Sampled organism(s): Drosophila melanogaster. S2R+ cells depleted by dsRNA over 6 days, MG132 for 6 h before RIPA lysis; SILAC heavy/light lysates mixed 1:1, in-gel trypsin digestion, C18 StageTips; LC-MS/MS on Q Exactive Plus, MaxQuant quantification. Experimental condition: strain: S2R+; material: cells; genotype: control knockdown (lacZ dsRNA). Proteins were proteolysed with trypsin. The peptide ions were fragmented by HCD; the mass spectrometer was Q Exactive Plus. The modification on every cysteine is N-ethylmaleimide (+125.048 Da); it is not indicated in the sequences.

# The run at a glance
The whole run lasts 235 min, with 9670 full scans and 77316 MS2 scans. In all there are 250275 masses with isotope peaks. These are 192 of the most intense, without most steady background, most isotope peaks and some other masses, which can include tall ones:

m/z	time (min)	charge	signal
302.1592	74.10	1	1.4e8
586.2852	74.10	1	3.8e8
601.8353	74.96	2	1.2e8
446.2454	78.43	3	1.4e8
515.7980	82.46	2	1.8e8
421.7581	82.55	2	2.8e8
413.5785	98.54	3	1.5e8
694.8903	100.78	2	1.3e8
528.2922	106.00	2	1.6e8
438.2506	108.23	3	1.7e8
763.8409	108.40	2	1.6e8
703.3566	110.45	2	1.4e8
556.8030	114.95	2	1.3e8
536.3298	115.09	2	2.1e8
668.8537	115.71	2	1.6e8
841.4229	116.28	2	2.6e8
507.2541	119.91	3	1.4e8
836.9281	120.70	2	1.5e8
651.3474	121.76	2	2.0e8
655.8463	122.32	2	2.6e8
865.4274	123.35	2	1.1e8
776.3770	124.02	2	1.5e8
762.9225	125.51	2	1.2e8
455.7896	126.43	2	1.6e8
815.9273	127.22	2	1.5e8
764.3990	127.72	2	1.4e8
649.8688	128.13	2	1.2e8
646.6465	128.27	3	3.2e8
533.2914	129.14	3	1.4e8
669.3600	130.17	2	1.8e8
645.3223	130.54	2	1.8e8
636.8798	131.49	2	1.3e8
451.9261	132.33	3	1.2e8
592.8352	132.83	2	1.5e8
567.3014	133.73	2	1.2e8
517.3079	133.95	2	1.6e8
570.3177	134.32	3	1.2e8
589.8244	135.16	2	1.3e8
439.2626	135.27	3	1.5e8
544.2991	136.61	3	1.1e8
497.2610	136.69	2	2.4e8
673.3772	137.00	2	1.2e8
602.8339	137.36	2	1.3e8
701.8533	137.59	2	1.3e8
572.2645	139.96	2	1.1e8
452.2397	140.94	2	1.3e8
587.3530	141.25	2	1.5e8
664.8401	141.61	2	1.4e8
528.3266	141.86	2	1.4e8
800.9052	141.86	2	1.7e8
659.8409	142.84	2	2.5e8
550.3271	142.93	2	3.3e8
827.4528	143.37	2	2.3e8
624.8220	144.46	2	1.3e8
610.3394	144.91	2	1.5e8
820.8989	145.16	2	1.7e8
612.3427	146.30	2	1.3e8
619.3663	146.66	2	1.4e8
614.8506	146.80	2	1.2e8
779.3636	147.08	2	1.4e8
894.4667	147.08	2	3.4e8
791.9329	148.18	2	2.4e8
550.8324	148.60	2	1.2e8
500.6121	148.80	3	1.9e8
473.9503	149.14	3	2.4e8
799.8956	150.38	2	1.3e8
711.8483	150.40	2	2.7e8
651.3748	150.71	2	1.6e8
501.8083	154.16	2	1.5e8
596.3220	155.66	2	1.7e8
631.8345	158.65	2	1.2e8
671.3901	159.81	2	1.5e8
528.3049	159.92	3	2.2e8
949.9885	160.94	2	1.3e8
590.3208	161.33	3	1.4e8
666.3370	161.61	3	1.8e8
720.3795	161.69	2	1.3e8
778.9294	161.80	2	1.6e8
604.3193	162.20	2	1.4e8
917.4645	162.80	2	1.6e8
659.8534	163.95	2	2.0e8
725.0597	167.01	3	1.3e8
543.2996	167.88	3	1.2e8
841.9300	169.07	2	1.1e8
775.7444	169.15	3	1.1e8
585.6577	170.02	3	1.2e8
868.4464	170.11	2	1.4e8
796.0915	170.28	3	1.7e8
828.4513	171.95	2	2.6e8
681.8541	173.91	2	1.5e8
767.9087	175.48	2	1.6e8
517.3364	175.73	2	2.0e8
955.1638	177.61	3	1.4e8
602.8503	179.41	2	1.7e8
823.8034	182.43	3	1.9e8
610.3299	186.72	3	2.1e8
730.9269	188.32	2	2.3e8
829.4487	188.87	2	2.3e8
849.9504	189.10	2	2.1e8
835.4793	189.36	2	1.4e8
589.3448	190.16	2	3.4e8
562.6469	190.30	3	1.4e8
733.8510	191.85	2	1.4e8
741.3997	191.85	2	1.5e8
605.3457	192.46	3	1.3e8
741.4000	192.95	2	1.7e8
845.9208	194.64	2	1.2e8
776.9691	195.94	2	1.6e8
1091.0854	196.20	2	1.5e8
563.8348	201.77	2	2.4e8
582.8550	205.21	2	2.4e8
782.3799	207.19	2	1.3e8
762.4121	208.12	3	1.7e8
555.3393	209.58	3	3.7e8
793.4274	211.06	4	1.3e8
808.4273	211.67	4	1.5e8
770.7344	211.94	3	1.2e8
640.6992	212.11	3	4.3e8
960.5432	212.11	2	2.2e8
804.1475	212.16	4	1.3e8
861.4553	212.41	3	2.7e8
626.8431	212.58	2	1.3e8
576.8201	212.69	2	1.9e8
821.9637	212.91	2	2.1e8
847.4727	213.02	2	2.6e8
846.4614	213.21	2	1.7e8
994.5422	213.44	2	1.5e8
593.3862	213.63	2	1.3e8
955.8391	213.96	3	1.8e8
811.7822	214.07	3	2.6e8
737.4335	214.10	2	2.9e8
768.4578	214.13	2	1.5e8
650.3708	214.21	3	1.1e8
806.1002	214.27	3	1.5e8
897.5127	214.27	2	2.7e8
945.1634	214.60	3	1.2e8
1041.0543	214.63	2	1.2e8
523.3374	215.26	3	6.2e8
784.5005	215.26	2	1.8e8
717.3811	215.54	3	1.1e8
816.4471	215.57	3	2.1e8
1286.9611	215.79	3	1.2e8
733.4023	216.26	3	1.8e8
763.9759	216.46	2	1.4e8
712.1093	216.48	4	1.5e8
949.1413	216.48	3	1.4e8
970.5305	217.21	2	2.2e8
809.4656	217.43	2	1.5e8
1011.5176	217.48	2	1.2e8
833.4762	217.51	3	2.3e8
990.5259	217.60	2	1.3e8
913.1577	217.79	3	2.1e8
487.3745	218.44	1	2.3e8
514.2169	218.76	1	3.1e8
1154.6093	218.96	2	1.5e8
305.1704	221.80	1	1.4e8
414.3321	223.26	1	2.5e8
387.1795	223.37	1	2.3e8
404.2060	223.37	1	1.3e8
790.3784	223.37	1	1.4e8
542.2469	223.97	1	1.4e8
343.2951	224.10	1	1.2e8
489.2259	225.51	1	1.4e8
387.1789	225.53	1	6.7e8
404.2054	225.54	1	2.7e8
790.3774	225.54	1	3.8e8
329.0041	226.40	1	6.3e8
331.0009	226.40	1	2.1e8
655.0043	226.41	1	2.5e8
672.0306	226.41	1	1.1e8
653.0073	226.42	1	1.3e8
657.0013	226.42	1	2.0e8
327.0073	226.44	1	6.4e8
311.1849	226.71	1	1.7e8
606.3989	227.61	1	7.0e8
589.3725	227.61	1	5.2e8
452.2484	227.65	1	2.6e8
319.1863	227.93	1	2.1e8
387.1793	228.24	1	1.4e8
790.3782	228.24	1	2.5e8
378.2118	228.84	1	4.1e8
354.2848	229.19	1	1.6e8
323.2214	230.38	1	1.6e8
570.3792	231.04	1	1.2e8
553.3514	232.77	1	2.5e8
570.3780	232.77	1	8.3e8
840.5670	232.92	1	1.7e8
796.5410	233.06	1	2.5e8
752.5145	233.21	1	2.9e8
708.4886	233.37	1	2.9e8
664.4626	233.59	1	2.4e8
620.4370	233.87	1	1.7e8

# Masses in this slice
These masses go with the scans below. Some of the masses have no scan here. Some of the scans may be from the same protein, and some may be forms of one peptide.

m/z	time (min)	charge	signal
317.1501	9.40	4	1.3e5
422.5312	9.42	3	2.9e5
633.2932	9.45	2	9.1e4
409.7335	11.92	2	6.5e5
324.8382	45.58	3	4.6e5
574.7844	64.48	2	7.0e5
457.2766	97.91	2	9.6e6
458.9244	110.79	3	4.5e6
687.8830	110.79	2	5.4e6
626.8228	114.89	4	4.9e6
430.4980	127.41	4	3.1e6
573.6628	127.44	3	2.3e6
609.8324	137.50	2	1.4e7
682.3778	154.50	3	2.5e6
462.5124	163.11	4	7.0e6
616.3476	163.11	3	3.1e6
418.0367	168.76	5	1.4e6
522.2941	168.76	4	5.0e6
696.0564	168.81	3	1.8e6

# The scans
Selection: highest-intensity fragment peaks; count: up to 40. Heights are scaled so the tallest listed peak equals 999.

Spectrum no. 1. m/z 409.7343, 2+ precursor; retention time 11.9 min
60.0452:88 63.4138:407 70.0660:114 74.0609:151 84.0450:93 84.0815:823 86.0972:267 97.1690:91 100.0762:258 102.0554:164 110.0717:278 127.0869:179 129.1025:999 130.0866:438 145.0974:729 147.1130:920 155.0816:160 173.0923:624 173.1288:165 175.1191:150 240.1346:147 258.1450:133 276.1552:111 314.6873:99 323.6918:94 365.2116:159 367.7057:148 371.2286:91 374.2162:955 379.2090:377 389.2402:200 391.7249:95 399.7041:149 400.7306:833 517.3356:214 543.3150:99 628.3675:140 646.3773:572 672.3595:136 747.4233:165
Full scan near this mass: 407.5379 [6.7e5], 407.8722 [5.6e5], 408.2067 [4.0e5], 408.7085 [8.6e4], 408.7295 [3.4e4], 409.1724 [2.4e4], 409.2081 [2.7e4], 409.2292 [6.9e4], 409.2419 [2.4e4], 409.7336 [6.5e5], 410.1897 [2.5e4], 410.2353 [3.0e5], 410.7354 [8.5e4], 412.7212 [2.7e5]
Labelled peaks:
- y1-H2O, 129.1025
- y6++, 374.2162
- y1, 147.1130
- prec-H2O++, 400.7306
- imm K-NH3, 84.0815
- a2, 145.0974
- b2, 173.0923
- y5, 646.3773
- y1-NH3, 130.0866
- imm L/I, 86.0972
- y4, 517.3356
- y3, 389.2402
- y6, 747.4233
- imm E, 102.0554
- b2-H2O, 155.0816
- y6-H2O++, 365.2116
- imm T, 74.0609
- y5-H2O, 628.3675
- b6, 672.3595
- y2-H2O, 258.1450
- y2, 276.1552
- y5-H2O++, 314.6873
- b5, 543.3150
- y5++, 323.6918
- imm E-H2O, 84.0450
- y3-H2O, 371.2286
Interpretation: ATEKLEK
Confidence: 99%
Source protein: ATP-dependent helicase brm (brm, P25439)

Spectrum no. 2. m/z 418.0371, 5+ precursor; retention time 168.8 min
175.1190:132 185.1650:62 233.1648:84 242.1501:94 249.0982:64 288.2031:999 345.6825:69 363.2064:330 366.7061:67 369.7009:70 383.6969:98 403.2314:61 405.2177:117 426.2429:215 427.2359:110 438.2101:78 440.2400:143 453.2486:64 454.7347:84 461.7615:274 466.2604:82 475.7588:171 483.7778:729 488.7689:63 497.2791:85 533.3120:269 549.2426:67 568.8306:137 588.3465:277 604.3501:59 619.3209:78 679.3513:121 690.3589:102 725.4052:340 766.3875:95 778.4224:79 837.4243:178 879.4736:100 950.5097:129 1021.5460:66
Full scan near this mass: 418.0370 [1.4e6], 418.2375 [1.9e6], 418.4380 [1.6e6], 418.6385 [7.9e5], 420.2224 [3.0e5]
Labelled peaks:
- y2, 288.2031
- y8++, 483.7778
- y6, 725.4052
- y6++, 363.2064
- y5, 588.3465
- y9++, 533.3120
- b8++, 475.7588
- b7++, 440.2400
- y10++, 568.8306
- y1, 175.1190
- b8, 950.5097
- y7++, 427.2359
- b7, 879.4736
- b6++, 383.6969
- b6, 766.3875
- int LQ, 242.1501
- b14++, 778.4224
- int HGKD, 438.2101
- b5, 619.3209
- b9, 1021.5460
- y3, 403.2314
- y11++, 604.3501
Interpretation: (pyro)-QKHLEFLAAVLQHGKDLR
Confidence: 99%
Source protein: ATP-dependent helicase brm (brm, P25439)

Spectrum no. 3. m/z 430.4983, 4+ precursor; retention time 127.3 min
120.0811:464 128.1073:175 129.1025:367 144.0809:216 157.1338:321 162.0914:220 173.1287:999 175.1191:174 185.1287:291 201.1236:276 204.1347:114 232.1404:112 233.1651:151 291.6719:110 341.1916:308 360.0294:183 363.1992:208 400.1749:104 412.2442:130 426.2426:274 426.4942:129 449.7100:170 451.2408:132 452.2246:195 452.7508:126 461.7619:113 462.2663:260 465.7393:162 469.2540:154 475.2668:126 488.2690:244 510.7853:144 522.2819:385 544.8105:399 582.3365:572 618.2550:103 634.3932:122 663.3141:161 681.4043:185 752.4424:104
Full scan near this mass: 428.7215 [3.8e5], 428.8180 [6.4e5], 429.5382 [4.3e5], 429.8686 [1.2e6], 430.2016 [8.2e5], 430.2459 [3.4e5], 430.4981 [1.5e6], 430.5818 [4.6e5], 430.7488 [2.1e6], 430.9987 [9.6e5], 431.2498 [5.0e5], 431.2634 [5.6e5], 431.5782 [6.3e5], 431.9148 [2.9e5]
Labelled peaks:
- y5, 582.3365
- b2-H2O++, 120.0811
- y1-H2O, 129.1025
- y3, 341.1916
- prec-NH3++++, 426.2426
- y4-NH3, 452.2246
- y6, 681.4043
- y4, 469.2540
- b9-H2O++, 510.7853
- y4-H2O, 451.2408
- y8++, 412.2442
- prec-NH3++++ isotope, 426.4942
- b8-H2O++, 475.2668
- y2, 204.1347
- y5++, 291.6719
- y7, 752.4424
Interpretation: QKHLEFLAAVLQHGK
Confidence: 99%
Source protein: ATP-dependent helicase brm (brm, P25439)

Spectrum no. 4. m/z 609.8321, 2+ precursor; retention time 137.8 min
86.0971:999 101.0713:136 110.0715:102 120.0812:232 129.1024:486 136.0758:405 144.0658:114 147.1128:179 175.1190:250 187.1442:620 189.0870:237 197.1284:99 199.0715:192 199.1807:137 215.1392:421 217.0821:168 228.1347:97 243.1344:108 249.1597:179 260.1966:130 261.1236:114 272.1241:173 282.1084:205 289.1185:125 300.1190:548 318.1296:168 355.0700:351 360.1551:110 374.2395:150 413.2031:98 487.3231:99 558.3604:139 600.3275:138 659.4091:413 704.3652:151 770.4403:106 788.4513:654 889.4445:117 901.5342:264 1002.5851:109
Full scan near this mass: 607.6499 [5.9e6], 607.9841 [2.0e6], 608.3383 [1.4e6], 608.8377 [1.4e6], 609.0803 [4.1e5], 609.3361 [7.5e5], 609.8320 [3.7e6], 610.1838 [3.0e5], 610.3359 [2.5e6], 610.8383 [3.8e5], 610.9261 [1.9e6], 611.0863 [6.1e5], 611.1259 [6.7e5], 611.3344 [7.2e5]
Labelled peaks:
- imm L/I, 86.0971
- y7, 788.4513
- int TL-CO, 187.1442
- b3-H2O, 300.1190
- y1-H2O, 129.1024
- int TL, 215.1392
- y6, 659.4091
- y8, 901.5342
- a2, 189.0870
- b2-H2O, 199.0715
- y1, 147.1128
- b2, 217.0821
- b3, 318.1296
- y3, 374.2395
- y5, 558.3604
- y2, 260.1966
- y9, 1002.5851
- int LE, 243.1344
- y7-H2O, 770.4403
- y4, 487.3231
- int TL-H2O, 197.1284
- b4-H2O, 413.2031
- int LN, 228.1347
Interpretation: DTTLETALNIK
Confidence: 99%
Source protein: ATP-dependent helicase brm (brm, P25439)

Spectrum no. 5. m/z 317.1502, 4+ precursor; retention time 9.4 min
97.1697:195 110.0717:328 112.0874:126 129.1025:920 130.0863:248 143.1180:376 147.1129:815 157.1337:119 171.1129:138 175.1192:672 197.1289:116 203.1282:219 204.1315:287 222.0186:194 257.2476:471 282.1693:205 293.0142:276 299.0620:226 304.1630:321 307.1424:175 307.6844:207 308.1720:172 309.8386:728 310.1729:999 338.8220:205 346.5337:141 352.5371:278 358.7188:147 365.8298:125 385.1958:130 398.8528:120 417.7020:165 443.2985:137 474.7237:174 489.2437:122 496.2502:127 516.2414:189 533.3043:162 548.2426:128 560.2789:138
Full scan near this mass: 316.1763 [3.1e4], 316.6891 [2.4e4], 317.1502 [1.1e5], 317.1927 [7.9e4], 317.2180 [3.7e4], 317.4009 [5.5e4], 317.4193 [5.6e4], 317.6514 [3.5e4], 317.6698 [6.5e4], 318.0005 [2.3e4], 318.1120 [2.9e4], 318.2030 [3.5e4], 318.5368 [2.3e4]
Labelled peaks:
- y1, 175.1192
- a2, 143.1180
- imm H, 110.0717
- y2, 304.1630
- y9-CH4SO++, 516.2414
- y8++, 474.7237
- y7++, 417.7020
- y5, 560.2789
- b2, 171.1129
- y9++, 548.2426
- imm R-NH3, 112.0874
- y9+++, 365.8298
- y4, 489.2437
- y10+++, 398.8528
Interpretation: AVM(ox)NHHANAER
Confidence: 99%
Source protein: ATP-dependent helicase brm (brm, P25439)

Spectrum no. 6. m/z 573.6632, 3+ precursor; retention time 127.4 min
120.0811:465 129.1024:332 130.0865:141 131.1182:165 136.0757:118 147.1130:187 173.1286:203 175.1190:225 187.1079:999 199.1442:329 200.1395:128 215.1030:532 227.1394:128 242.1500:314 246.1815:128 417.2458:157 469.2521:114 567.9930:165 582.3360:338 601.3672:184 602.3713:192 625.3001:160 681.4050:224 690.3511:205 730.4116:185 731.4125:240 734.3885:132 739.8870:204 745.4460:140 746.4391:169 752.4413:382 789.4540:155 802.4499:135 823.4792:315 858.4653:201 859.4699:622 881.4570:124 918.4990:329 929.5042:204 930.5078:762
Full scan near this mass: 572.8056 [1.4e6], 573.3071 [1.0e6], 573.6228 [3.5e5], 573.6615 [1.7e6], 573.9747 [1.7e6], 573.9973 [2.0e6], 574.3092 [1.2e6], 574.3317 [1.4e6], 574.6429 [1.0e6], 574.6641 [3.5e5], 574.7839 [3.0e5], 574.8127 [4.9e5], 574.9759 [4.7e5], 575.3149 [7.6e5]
The same neutral mass as scan 3, at another charge and at about the same time. Shared peaks include that scan's y4, y5, y6 and y7.
Labelled peaks:
- y2-NH3, 187.1079
- b2-H2O++, 120.0811
- y7, 752.4413
- y5, 582.3360
- y1-H2O, 129.1024
- y8, 823.4792
- int AAV, 242.1500
- y6, 681.4050
- y1, 147.1130
- y1-NH3, 130.0865
- y4, 469.2521
Interpretation: QKHLEFLAAVLQHGK
Confidence: 90%
Source protein: ATP-dependent helicase brm (brm, P25439)
Probable second peptide in the scan: DVAGAEALLER (2+), giving y1 175.1190, b2 215.1030, y3 417.2458, y5 601.3672, y6 730.4116, y8 858.4653, y9 929.5042

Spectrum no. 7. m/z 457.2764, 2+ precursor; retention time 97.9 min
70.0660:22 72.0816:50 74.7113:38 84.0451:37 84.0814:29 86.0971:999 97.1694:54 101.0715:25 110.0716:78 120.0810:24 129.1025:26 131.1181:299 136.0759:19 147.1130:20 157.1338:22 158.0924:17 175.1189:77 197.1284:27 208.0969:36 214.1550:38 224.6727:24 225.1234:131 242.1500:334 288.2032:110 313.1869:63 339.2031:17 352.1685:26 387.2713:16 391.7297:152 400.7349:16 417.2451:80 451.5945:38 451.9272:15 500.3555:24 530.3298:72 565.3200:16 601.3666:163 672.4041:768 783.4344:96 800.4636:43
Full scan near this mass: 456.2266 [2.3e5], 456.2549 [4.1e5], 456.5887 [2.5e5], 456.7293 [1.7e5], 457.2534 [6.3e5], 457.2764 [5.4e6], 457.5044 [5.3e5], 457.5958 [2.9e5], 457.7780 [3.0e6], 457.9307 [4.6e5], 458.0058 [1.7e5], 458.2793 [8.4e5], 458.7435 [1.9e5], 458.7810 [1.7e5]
Labelled peaks:
- imm L/I, 86.0971
- y6, 672.4041
- b2, 242.1500
- y5, 601.3666
- y7-H2O++, 391.7297
- b2-NH3, 225.1234
- y2, 288.2032
- y7-NH3, 783.4344
- y3, 417.2451
- y1, 175.1189
- y4, 530.3298
- b3, 313.1869
- y7, 800.4636
- a2, 214.1550
- imm E-H2O, 84.0451
- imm Q, 101.0715
- y1-NH3, 158.0924
- y7++, 400.7349
Interpretation: LQAAIELR
Confidence: 99%
Source protein: ATP-dependent helicase brm (brm, P25439)

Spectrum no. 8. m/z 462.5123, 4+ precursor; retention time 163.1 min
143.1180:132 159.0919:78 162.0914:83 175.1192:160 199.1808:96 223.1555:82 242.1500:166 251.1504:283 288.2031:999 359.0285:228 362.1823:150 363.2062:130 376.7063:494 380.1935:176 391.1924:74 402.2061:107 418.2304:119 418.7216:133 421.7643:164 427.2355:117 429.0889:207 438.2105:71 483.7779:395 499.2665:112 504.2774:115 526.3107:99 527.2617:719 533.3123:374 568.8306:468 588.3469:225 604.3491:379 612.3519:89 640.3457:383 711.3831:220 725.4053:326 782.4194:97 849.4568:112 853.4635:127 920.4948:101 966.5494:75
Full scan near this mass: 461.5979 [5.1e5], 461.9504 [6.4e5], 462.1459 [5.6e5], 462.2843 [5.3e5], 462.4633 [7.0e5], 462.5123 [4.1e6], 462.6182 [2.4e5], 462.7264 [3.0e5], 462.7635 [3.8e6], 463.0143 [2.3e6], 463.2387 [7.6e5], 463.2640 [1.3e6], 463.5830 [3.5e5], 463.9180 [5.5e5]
Relative to scan 2, the neutral mass is about 239.13 Da lighter. Shared peaks include scan 2's y5, y6, y6++, y7++, y8++, y9++, y10++ and y11++. Moved by the same mass: scan 2's b5 to 380.1935 (b3 here), b6 to 527.2617 (b4 here), b7 to 640.3457 (b5 here), b8 to 711.3831 (b6 here), b9 to 782.4194 (b7 here).
Labelled peaks:
- y2, 288.2031
- b4, 527.2617
- y10++, 568.8306
- y8++, 483.7779
- b5, 640.3457
- y11++, 604.3491
- y9++, 533.3123
- y6, 725.4053
- b2, 251.1504
- y5, 588.3469
- b6, 711.3831
- b3, 380.1935
- int LQ, 242.1500
- y1, 175.1192
- b3-H2O, 362.1823
- y7-NH3++, 418.7216
- y6++, 363.2062
- y7, 853.4635
- y7-H2O++, 418.2304
- y7++, 427.2355
- a4, 499.2665
- b7, 782.4194
- a5, 612.3519
- a2, 223.1555
- y8, 966.5494
- int HGKD, 438.2105
Interpretation: HLEFLAAVLQHGKDLR
Confidence: 99%
Source protein: ATP-dependent helicase brm (brm, P25439)

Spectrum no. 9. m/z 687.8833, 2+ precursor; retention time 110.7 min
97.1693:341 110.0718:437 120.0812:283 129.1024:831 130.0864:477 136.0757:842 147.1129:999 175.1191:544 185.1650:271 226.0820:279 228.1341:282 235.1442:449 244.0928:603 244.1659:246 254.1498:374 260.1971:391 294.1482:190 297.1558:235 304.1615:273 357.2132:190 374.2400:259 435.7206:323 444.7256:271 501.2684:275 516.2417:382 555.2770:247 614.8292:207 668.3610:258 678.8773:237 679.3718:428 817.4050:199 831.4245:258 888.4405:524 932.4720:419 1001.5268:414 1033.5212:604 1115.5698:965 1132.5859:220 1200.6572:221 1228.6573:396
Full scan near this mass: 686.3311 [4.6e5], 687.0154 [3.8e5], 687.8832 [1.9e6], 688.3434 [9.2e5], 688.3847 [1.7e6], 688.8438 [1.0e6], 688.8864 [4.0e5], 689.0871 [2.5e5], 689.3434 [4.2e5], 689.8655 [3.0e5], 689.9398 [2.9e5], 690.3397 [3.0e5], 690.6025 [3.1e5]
Relative to scan 4, this peptide measures about 156.10 Da heavier. Shared peaks include that scan's y1, y2 and y3.
Labelled peaks:
- y1, 147.1129
- b10, 1115.5698
- y1-H2O, 129.1024
- b8, 888.4405
- y1-NH3, 130.0864
- prec-NH3++, 679.3718
- b9, 1001.5268
- b11, 1228.6573
- y2, 260.1971
- b8-H2O++, 435.7206
- int LN, 228.1341
- b9++, 501.2684
- b8++, 444.7256
- y3, 374.2400
- prec-H2O++, 678.8773
- y11-H2O, 1200.6572
- b11++, 614.8292
- b7, 817.4050
- y3-NH3, 357.2132
Interpretation: RDTTLETALNIK
Confidence: 90%
Source protein: ATP-dependent helicase brm (brm, P25439)
Probable second peptide in the scan: ENVTTYLYGTSK (2+), giving b2 244.0928, y5 555.2770, y6 668.3610, y7 831.4245, y8 932.4720, y9 1033.5212, y10 1132.5859

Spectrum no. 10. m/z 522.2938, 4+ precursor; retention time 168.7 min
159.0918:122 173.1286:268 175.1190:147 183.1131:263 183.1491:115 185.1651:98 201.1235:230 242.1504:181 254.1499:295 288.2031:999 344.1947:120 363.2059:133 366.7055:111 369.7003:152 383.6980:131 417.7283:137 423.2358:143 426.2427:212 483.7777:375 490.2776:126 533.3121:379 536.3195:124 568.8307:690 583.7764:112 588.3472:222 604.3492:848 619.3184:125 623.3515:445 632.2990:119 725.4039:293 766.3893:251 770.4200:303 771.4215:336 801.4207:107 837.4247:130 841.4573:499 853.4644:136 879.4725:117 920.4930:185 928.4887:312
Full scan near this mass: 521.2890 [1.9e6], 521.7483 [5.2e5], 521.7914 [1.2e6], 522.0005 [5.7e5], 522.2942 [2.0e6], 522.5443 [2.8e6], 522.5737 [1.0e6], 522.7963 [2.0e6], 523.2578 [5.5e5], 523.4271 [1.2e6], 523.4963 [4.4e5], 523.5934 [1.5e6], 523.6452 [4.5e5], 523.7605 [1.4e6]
Same neutral mass as scan 2, at another charge and at about the same time. Shared peaks include that scan's y2, y5, y6, y6++, y8++, y9++, y10++ and y11++.
Labelled peaks:
- y2, 288.2031
- y11++, 604.3492
- y10++, 568.8307
- y9++, 533.3121
- y8++, 483.7777
- y6, 725.4039
- b6, 766.3893
- y5, 588.3472
- int LQ, 242.1504
- y1, 175.1190
- y7, 853.4644
- y6++, 363.2059
- b6++, 383.6980
- b4, 490.2776
- b5, 619.3184
- b7, 879.4725
Interpretation: (pyro)-QKHLEFLAAVLQHGKDLR
Confidence: 99%
Source protein: ATP-dependent helicase brm (brm, P25439)

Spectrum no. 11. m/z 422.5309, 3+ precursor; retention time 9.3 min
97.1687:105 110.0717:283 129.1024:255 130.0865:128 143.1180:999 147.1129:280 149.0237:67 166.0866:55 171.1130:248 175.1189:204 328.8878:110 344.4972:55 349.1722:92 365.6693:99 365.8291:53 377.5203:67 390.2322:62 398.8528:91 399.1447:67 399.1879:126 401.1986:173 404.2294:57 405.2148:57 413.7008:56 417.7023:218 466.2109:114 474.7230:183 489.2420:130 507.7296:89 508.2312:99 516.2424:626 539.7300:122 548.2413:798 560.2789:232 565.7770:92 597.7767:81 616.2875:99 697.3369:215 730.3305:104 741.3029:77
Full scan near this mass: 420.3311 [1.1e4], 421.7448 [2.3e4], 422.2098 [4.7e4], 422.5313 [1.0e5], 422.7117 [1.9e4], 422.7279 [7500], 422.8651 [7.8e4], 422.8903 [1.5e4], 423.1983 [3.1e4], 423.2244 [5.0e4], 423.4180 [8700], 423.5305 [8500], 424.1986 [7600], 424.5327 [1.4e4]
The same neutral mass as scan 5, at another charge and at about the same time. The peaks in common include that scan's y1, y4, y5, y7++, y8++, y9++, y9+++ and y10+++.
Labelled peaks:
- a2, 143.1180
- y9++, 548.2413
- y9-CH4SO++, 516.2424
- imm H, 110.0717
- b2, 171.1130
- y5, 560.2789
- y7++, 417.7023
- y6, 697.3369
- y1, 175.1189
- y8++, 474.7230
- prec-CH4SO+++, 401.1986
- y4, 489.2420
- y10+++ isotope, 399.1879
- y9-NH3++, 539.7300
- y8-NH3++, 466.2109
- y6++, 349.1722
- y10-CH4SO++, 565.7770
- y10+++, 398.8528
- y10++, 597.7767
- int M(ox)NH, 399.1447
- y9+++, 365.8291
Interpretation: AVM(ox)NHHANAER
Confidence: 99%
Source protein: ATP-dependent helicase brm (brm, P25439)

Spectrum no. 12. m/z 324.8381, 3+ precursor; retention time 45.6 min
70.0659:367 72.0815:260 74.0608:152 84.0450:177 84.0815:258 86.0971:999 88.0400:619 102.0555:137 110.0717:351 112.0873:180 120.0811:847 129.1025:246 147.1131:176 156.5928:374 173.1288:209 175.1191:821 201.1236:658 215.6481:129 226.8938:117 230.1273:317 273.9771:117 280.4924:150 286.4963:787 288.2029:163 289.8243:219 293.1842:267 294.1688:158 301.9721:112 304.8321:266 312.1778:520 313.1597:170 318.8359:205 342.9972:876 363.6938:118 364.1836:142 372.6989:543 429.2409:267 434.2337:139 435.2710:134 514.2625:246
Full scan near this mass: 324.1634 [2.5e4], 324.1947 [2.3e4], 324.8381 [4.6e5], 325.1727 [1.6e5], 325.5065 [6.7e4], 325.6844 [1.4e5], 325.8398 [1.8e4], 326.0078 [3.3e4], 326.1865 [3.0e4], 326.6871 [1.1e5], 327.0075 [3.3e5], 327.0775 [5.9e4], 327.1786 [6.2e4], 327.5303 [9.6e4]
Labelled peaks:
- imm L/I, 86.0971
- imm F, 120.0811
- y1, 175.1191
- y6+++, 286.4963
- a2, 201.1236
- a1, 88.0400
- y5++, 372.6989
- y2, 312.1778
- y2++, 156.5928
- imm H, 110.0717
- y3++, 230.1273
- y6++, 429.2409
- b4, 514.2625
- prec-H2O+++, 318.8359
- imm R-NH3, 112.0873
- imm E-H2O, 84.0450
- y2-H2O, 294.1688
- y5-NH3++, 364.1836
- imm E, 102.0555
- y5-H2O++, 363.6938
Interpretation: DLREFHR
Confidence: 99%
Source protein: ATP-dependent helicase brm (brm, P25439)

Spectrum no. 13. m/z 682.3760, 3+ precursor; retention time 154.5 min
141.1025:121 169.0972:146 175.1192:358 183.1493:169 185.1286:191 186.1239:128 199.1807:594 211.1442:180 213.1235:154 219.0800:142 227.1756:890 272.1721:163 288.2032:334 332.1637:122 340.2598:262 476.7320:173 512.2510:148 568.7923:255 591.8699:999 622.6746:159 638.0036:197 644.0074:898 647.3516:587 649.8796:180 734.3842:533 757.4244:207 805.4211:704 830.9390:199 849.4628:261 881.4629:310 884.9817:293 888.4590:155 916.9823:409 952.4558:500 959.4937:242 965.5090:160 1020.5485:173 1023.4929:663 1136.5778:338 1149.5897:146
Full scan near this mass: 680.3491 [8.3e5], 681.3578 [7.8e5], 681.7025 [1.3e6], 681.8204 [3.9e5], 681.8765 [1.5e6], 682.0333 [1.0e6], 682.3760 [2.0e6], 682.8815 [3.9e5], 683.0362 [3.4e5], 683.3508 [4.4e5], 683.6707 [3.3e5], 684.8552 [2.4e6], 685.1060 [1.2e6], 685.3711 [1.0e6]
Labelled peaks:
- y10++, 591.8699
- y17+++, 644.0074
- b15-NH3++, 805.4211
- y16++, 916.9823
- y1, 175.1192
- y2, 288.2032
- y15++, 881.4629
- y16-CH4SO++, 884.9817
- y15-CH4SO++, 849.4628
- y13++, 757.4244
- y14++, 830.9390
- b2, 211.1442
- a2, 183.1493
- y17++, 965.5090
- b5-H2O, 512.2510
Interpretation: LPATM(ox)SEDLRLQAAIELR selected as M+2
Confidence: 90%
Source protein: ATP-dependent helicase brm (brm, P25439)

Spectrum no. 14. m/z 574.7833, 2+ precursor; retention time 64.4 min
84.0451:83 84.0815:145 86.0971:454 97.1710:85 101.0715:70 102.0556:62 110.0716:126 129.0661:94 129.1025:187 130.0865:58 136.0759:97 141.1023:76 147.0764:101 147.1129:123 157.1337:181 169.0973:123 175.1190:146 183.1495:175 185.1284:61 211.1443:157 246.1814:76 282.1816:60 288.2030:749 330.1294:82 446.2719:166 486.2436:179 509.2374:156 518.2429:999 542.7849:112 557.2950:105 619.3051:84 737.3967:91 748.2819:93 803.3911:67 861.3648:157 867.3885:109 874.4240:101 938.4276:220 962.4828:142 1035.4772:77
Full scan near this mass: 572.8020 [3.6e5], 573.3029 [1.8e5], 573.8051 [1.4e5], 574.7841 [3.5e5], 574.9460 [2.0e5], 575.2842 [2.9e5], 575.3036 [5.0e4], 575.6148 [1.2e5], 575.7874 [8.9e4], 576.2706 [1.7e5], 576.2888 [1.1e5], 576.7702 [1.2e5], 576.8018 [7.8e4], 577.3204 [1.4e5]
Labelled peaks:
- y9++, 518.2429
- y2, 288.2030
- imm L/I, 86.0971
- y8, 938.4276
- y9-CH4SO++, 486.2436
- a2, 183.1495
- b8, 861.3648
- b2, 211.1443
- y9-H2O++, 509.2374
- y1, 175.1190
- int PA, 169.0973
- prec-CH4SO++, 542.7849
- y7, 867.3885
- y8-CH4SO, 874.4240
- y5, 619.3051
- imm E-H2O, 84.0451
- y9, 1035.4772
- int PA-CO, 141.1023
- y7-CH4SO, 803.3911
- imm E, 102.0556
- b3, 282.1816
Interpretation: LPATM(ox)SEDLR
Confidence: 99%
Source protein: ATP-dependent helicase brm (brm, P25439)

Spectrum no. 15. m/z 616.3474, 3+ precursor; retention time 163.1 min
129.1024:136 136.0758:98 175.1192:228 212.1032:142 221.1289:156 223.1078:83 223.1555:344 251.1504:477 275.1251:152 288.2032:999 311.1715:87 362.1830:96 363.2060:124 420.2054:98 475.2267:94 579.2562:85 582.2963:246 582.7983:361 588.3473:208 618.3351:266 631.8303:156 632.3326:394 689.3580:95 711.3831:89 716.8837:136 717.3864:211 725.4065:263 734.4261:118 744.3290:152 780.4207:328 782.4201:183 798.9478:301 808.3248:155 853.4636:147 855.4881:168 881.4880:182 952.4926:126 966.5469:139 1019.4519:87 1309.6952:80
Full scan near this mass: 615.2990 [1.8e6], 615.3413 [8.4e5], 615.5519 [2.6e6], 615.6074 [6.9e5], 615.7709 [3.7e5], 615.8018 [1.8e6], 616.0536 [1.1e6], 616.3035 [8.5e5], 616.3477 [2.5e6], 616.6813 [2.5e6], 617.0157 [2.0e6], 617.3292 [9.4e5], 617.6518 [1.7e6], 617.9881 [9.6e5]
The same neutral mass as scan 8, at another charge and at about the same time. Shared peaks include that scan's b7, y1, y2, y5, y6, y6++, y7 and y8.
Labelled peaks:
- y2, 288.2032
- b2, 251.1504
- a2, 223.1555
- b14++, 780.4207
- y14++, 798.9478
- y6, 725.4065
- y1, 175.1192
- y5, 588.3473
- b7, 782.4201
- b8, 881.4880
- y15++, 855.4881
- y7, 853.4636
- y8, 966.5469
- y6++, 363.2060
- y13++, 734.4261
- b3-H2O, 362.1830
- b6, 711.3831
Interpretation: HLEFLAAVLQHGKDLR
Confidence: 99%
Source protein: ATP-dependent helicase brm (brm, P25439)

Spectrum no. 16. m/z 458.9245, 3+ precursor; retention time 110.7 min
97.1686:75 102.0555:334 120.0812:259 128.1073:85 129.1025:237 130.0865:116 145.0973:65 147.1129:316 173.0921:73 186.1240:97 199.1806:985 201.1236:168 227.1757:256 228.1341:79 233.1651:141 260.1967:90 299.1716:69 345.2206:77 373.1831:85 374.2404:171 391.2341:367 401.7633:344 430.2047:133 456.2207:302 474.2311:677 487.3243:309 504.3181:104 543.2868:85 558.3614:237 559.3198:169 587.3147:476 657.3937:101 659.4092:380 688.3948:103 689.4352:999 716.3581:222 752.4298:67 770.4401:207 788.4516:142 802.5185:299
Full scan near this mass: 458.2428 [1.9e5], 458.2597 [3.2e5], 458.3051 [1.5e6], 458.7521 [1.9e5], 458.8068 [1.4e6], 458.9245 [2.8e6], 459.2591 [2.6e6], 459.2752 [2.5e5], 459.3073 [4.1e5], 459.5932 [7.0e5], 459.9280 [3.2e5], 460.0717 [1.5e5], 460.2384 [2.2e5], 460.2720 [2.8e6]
Same neutral mass as scan 9, in a different charge state and at about the same time. The peaks in common include scan 9's y1, y2 and y3.
Labelled peaks:
- b4, 474.2311
- b5, 587.3147
- y6, 659.4092
- imm E, 102.0555
- y1, 147.1129
- y4, 487.3243
- b4-H2O, 456.2207
- y5, 558.3614
- y1-H2O, 129.1025
- b6, 716.3581
- y7-H2O, 770.4401
- y3, 374.2404
- a5, 559.3198
- y7, 788.4516
- y1-NH3, 130.0865
- y2, 260.1967
- b3, 373.1831
- int ALN, 299.1716
Interpretation: RDTTLETALNIK
Confidence: 99%
Source protein: ATP-dependent helicase brm (brm, P25439)

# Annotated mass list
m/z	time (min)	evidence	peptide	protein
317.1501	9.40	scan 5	AVM(ox)NHHANAER	brm
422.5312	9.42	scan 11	AVM(ox)NHHANAER	brm
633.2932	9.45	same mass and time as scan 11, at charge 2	AVM(ox)NHHANAER	brm
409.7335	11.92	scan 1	ATEKLEK	brm
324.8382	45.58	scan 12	DLREFHR	brm
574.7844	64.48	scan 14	LPATM(ox)SEDLR	brm
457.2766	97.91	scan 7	LQAAIELR	brm
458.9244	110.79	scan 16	RDTTLETALNIK	brm
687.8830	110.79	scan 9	RDTTLETALNIK	brm
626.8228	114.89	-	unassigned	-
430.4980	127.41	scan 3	QKHLEFLAAVLQHGK	brm
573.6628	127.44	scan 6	QKHLEFLAAVLQHGK	brm
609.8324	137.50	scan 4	DTTLETALNIK	brm
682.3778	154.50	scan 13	LPATM(ox)SEDLRLQAAIELR selected as M+2	brm
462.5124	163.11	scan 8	HLEFLAAVLQHGKDLR	brm
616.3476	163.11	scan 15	HLEFLAAVLQHGKDLR	brm
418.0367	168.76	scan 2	(pyro)-QKHLEFLAAVLQHGKDLR	brm
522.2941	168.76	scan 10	(pyro)-QKHLEFLAAVLQHGKDLR	brm
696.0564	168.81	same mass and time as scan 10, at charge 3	(pyro)-QKHLEFLAAVLQHGKDLR	brm

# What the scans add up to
- Scans 1, 2, 3, 4, 5, 6, 7, 8, 9, 10, 11, 12, 13, 14, 15 and 16: 11 peptides of ATP-dependent helicase brm (brm, P25439). These scans cover residues 429-446, 467-478, 493-499, 511-532 and 544-554 of its 1638 residues.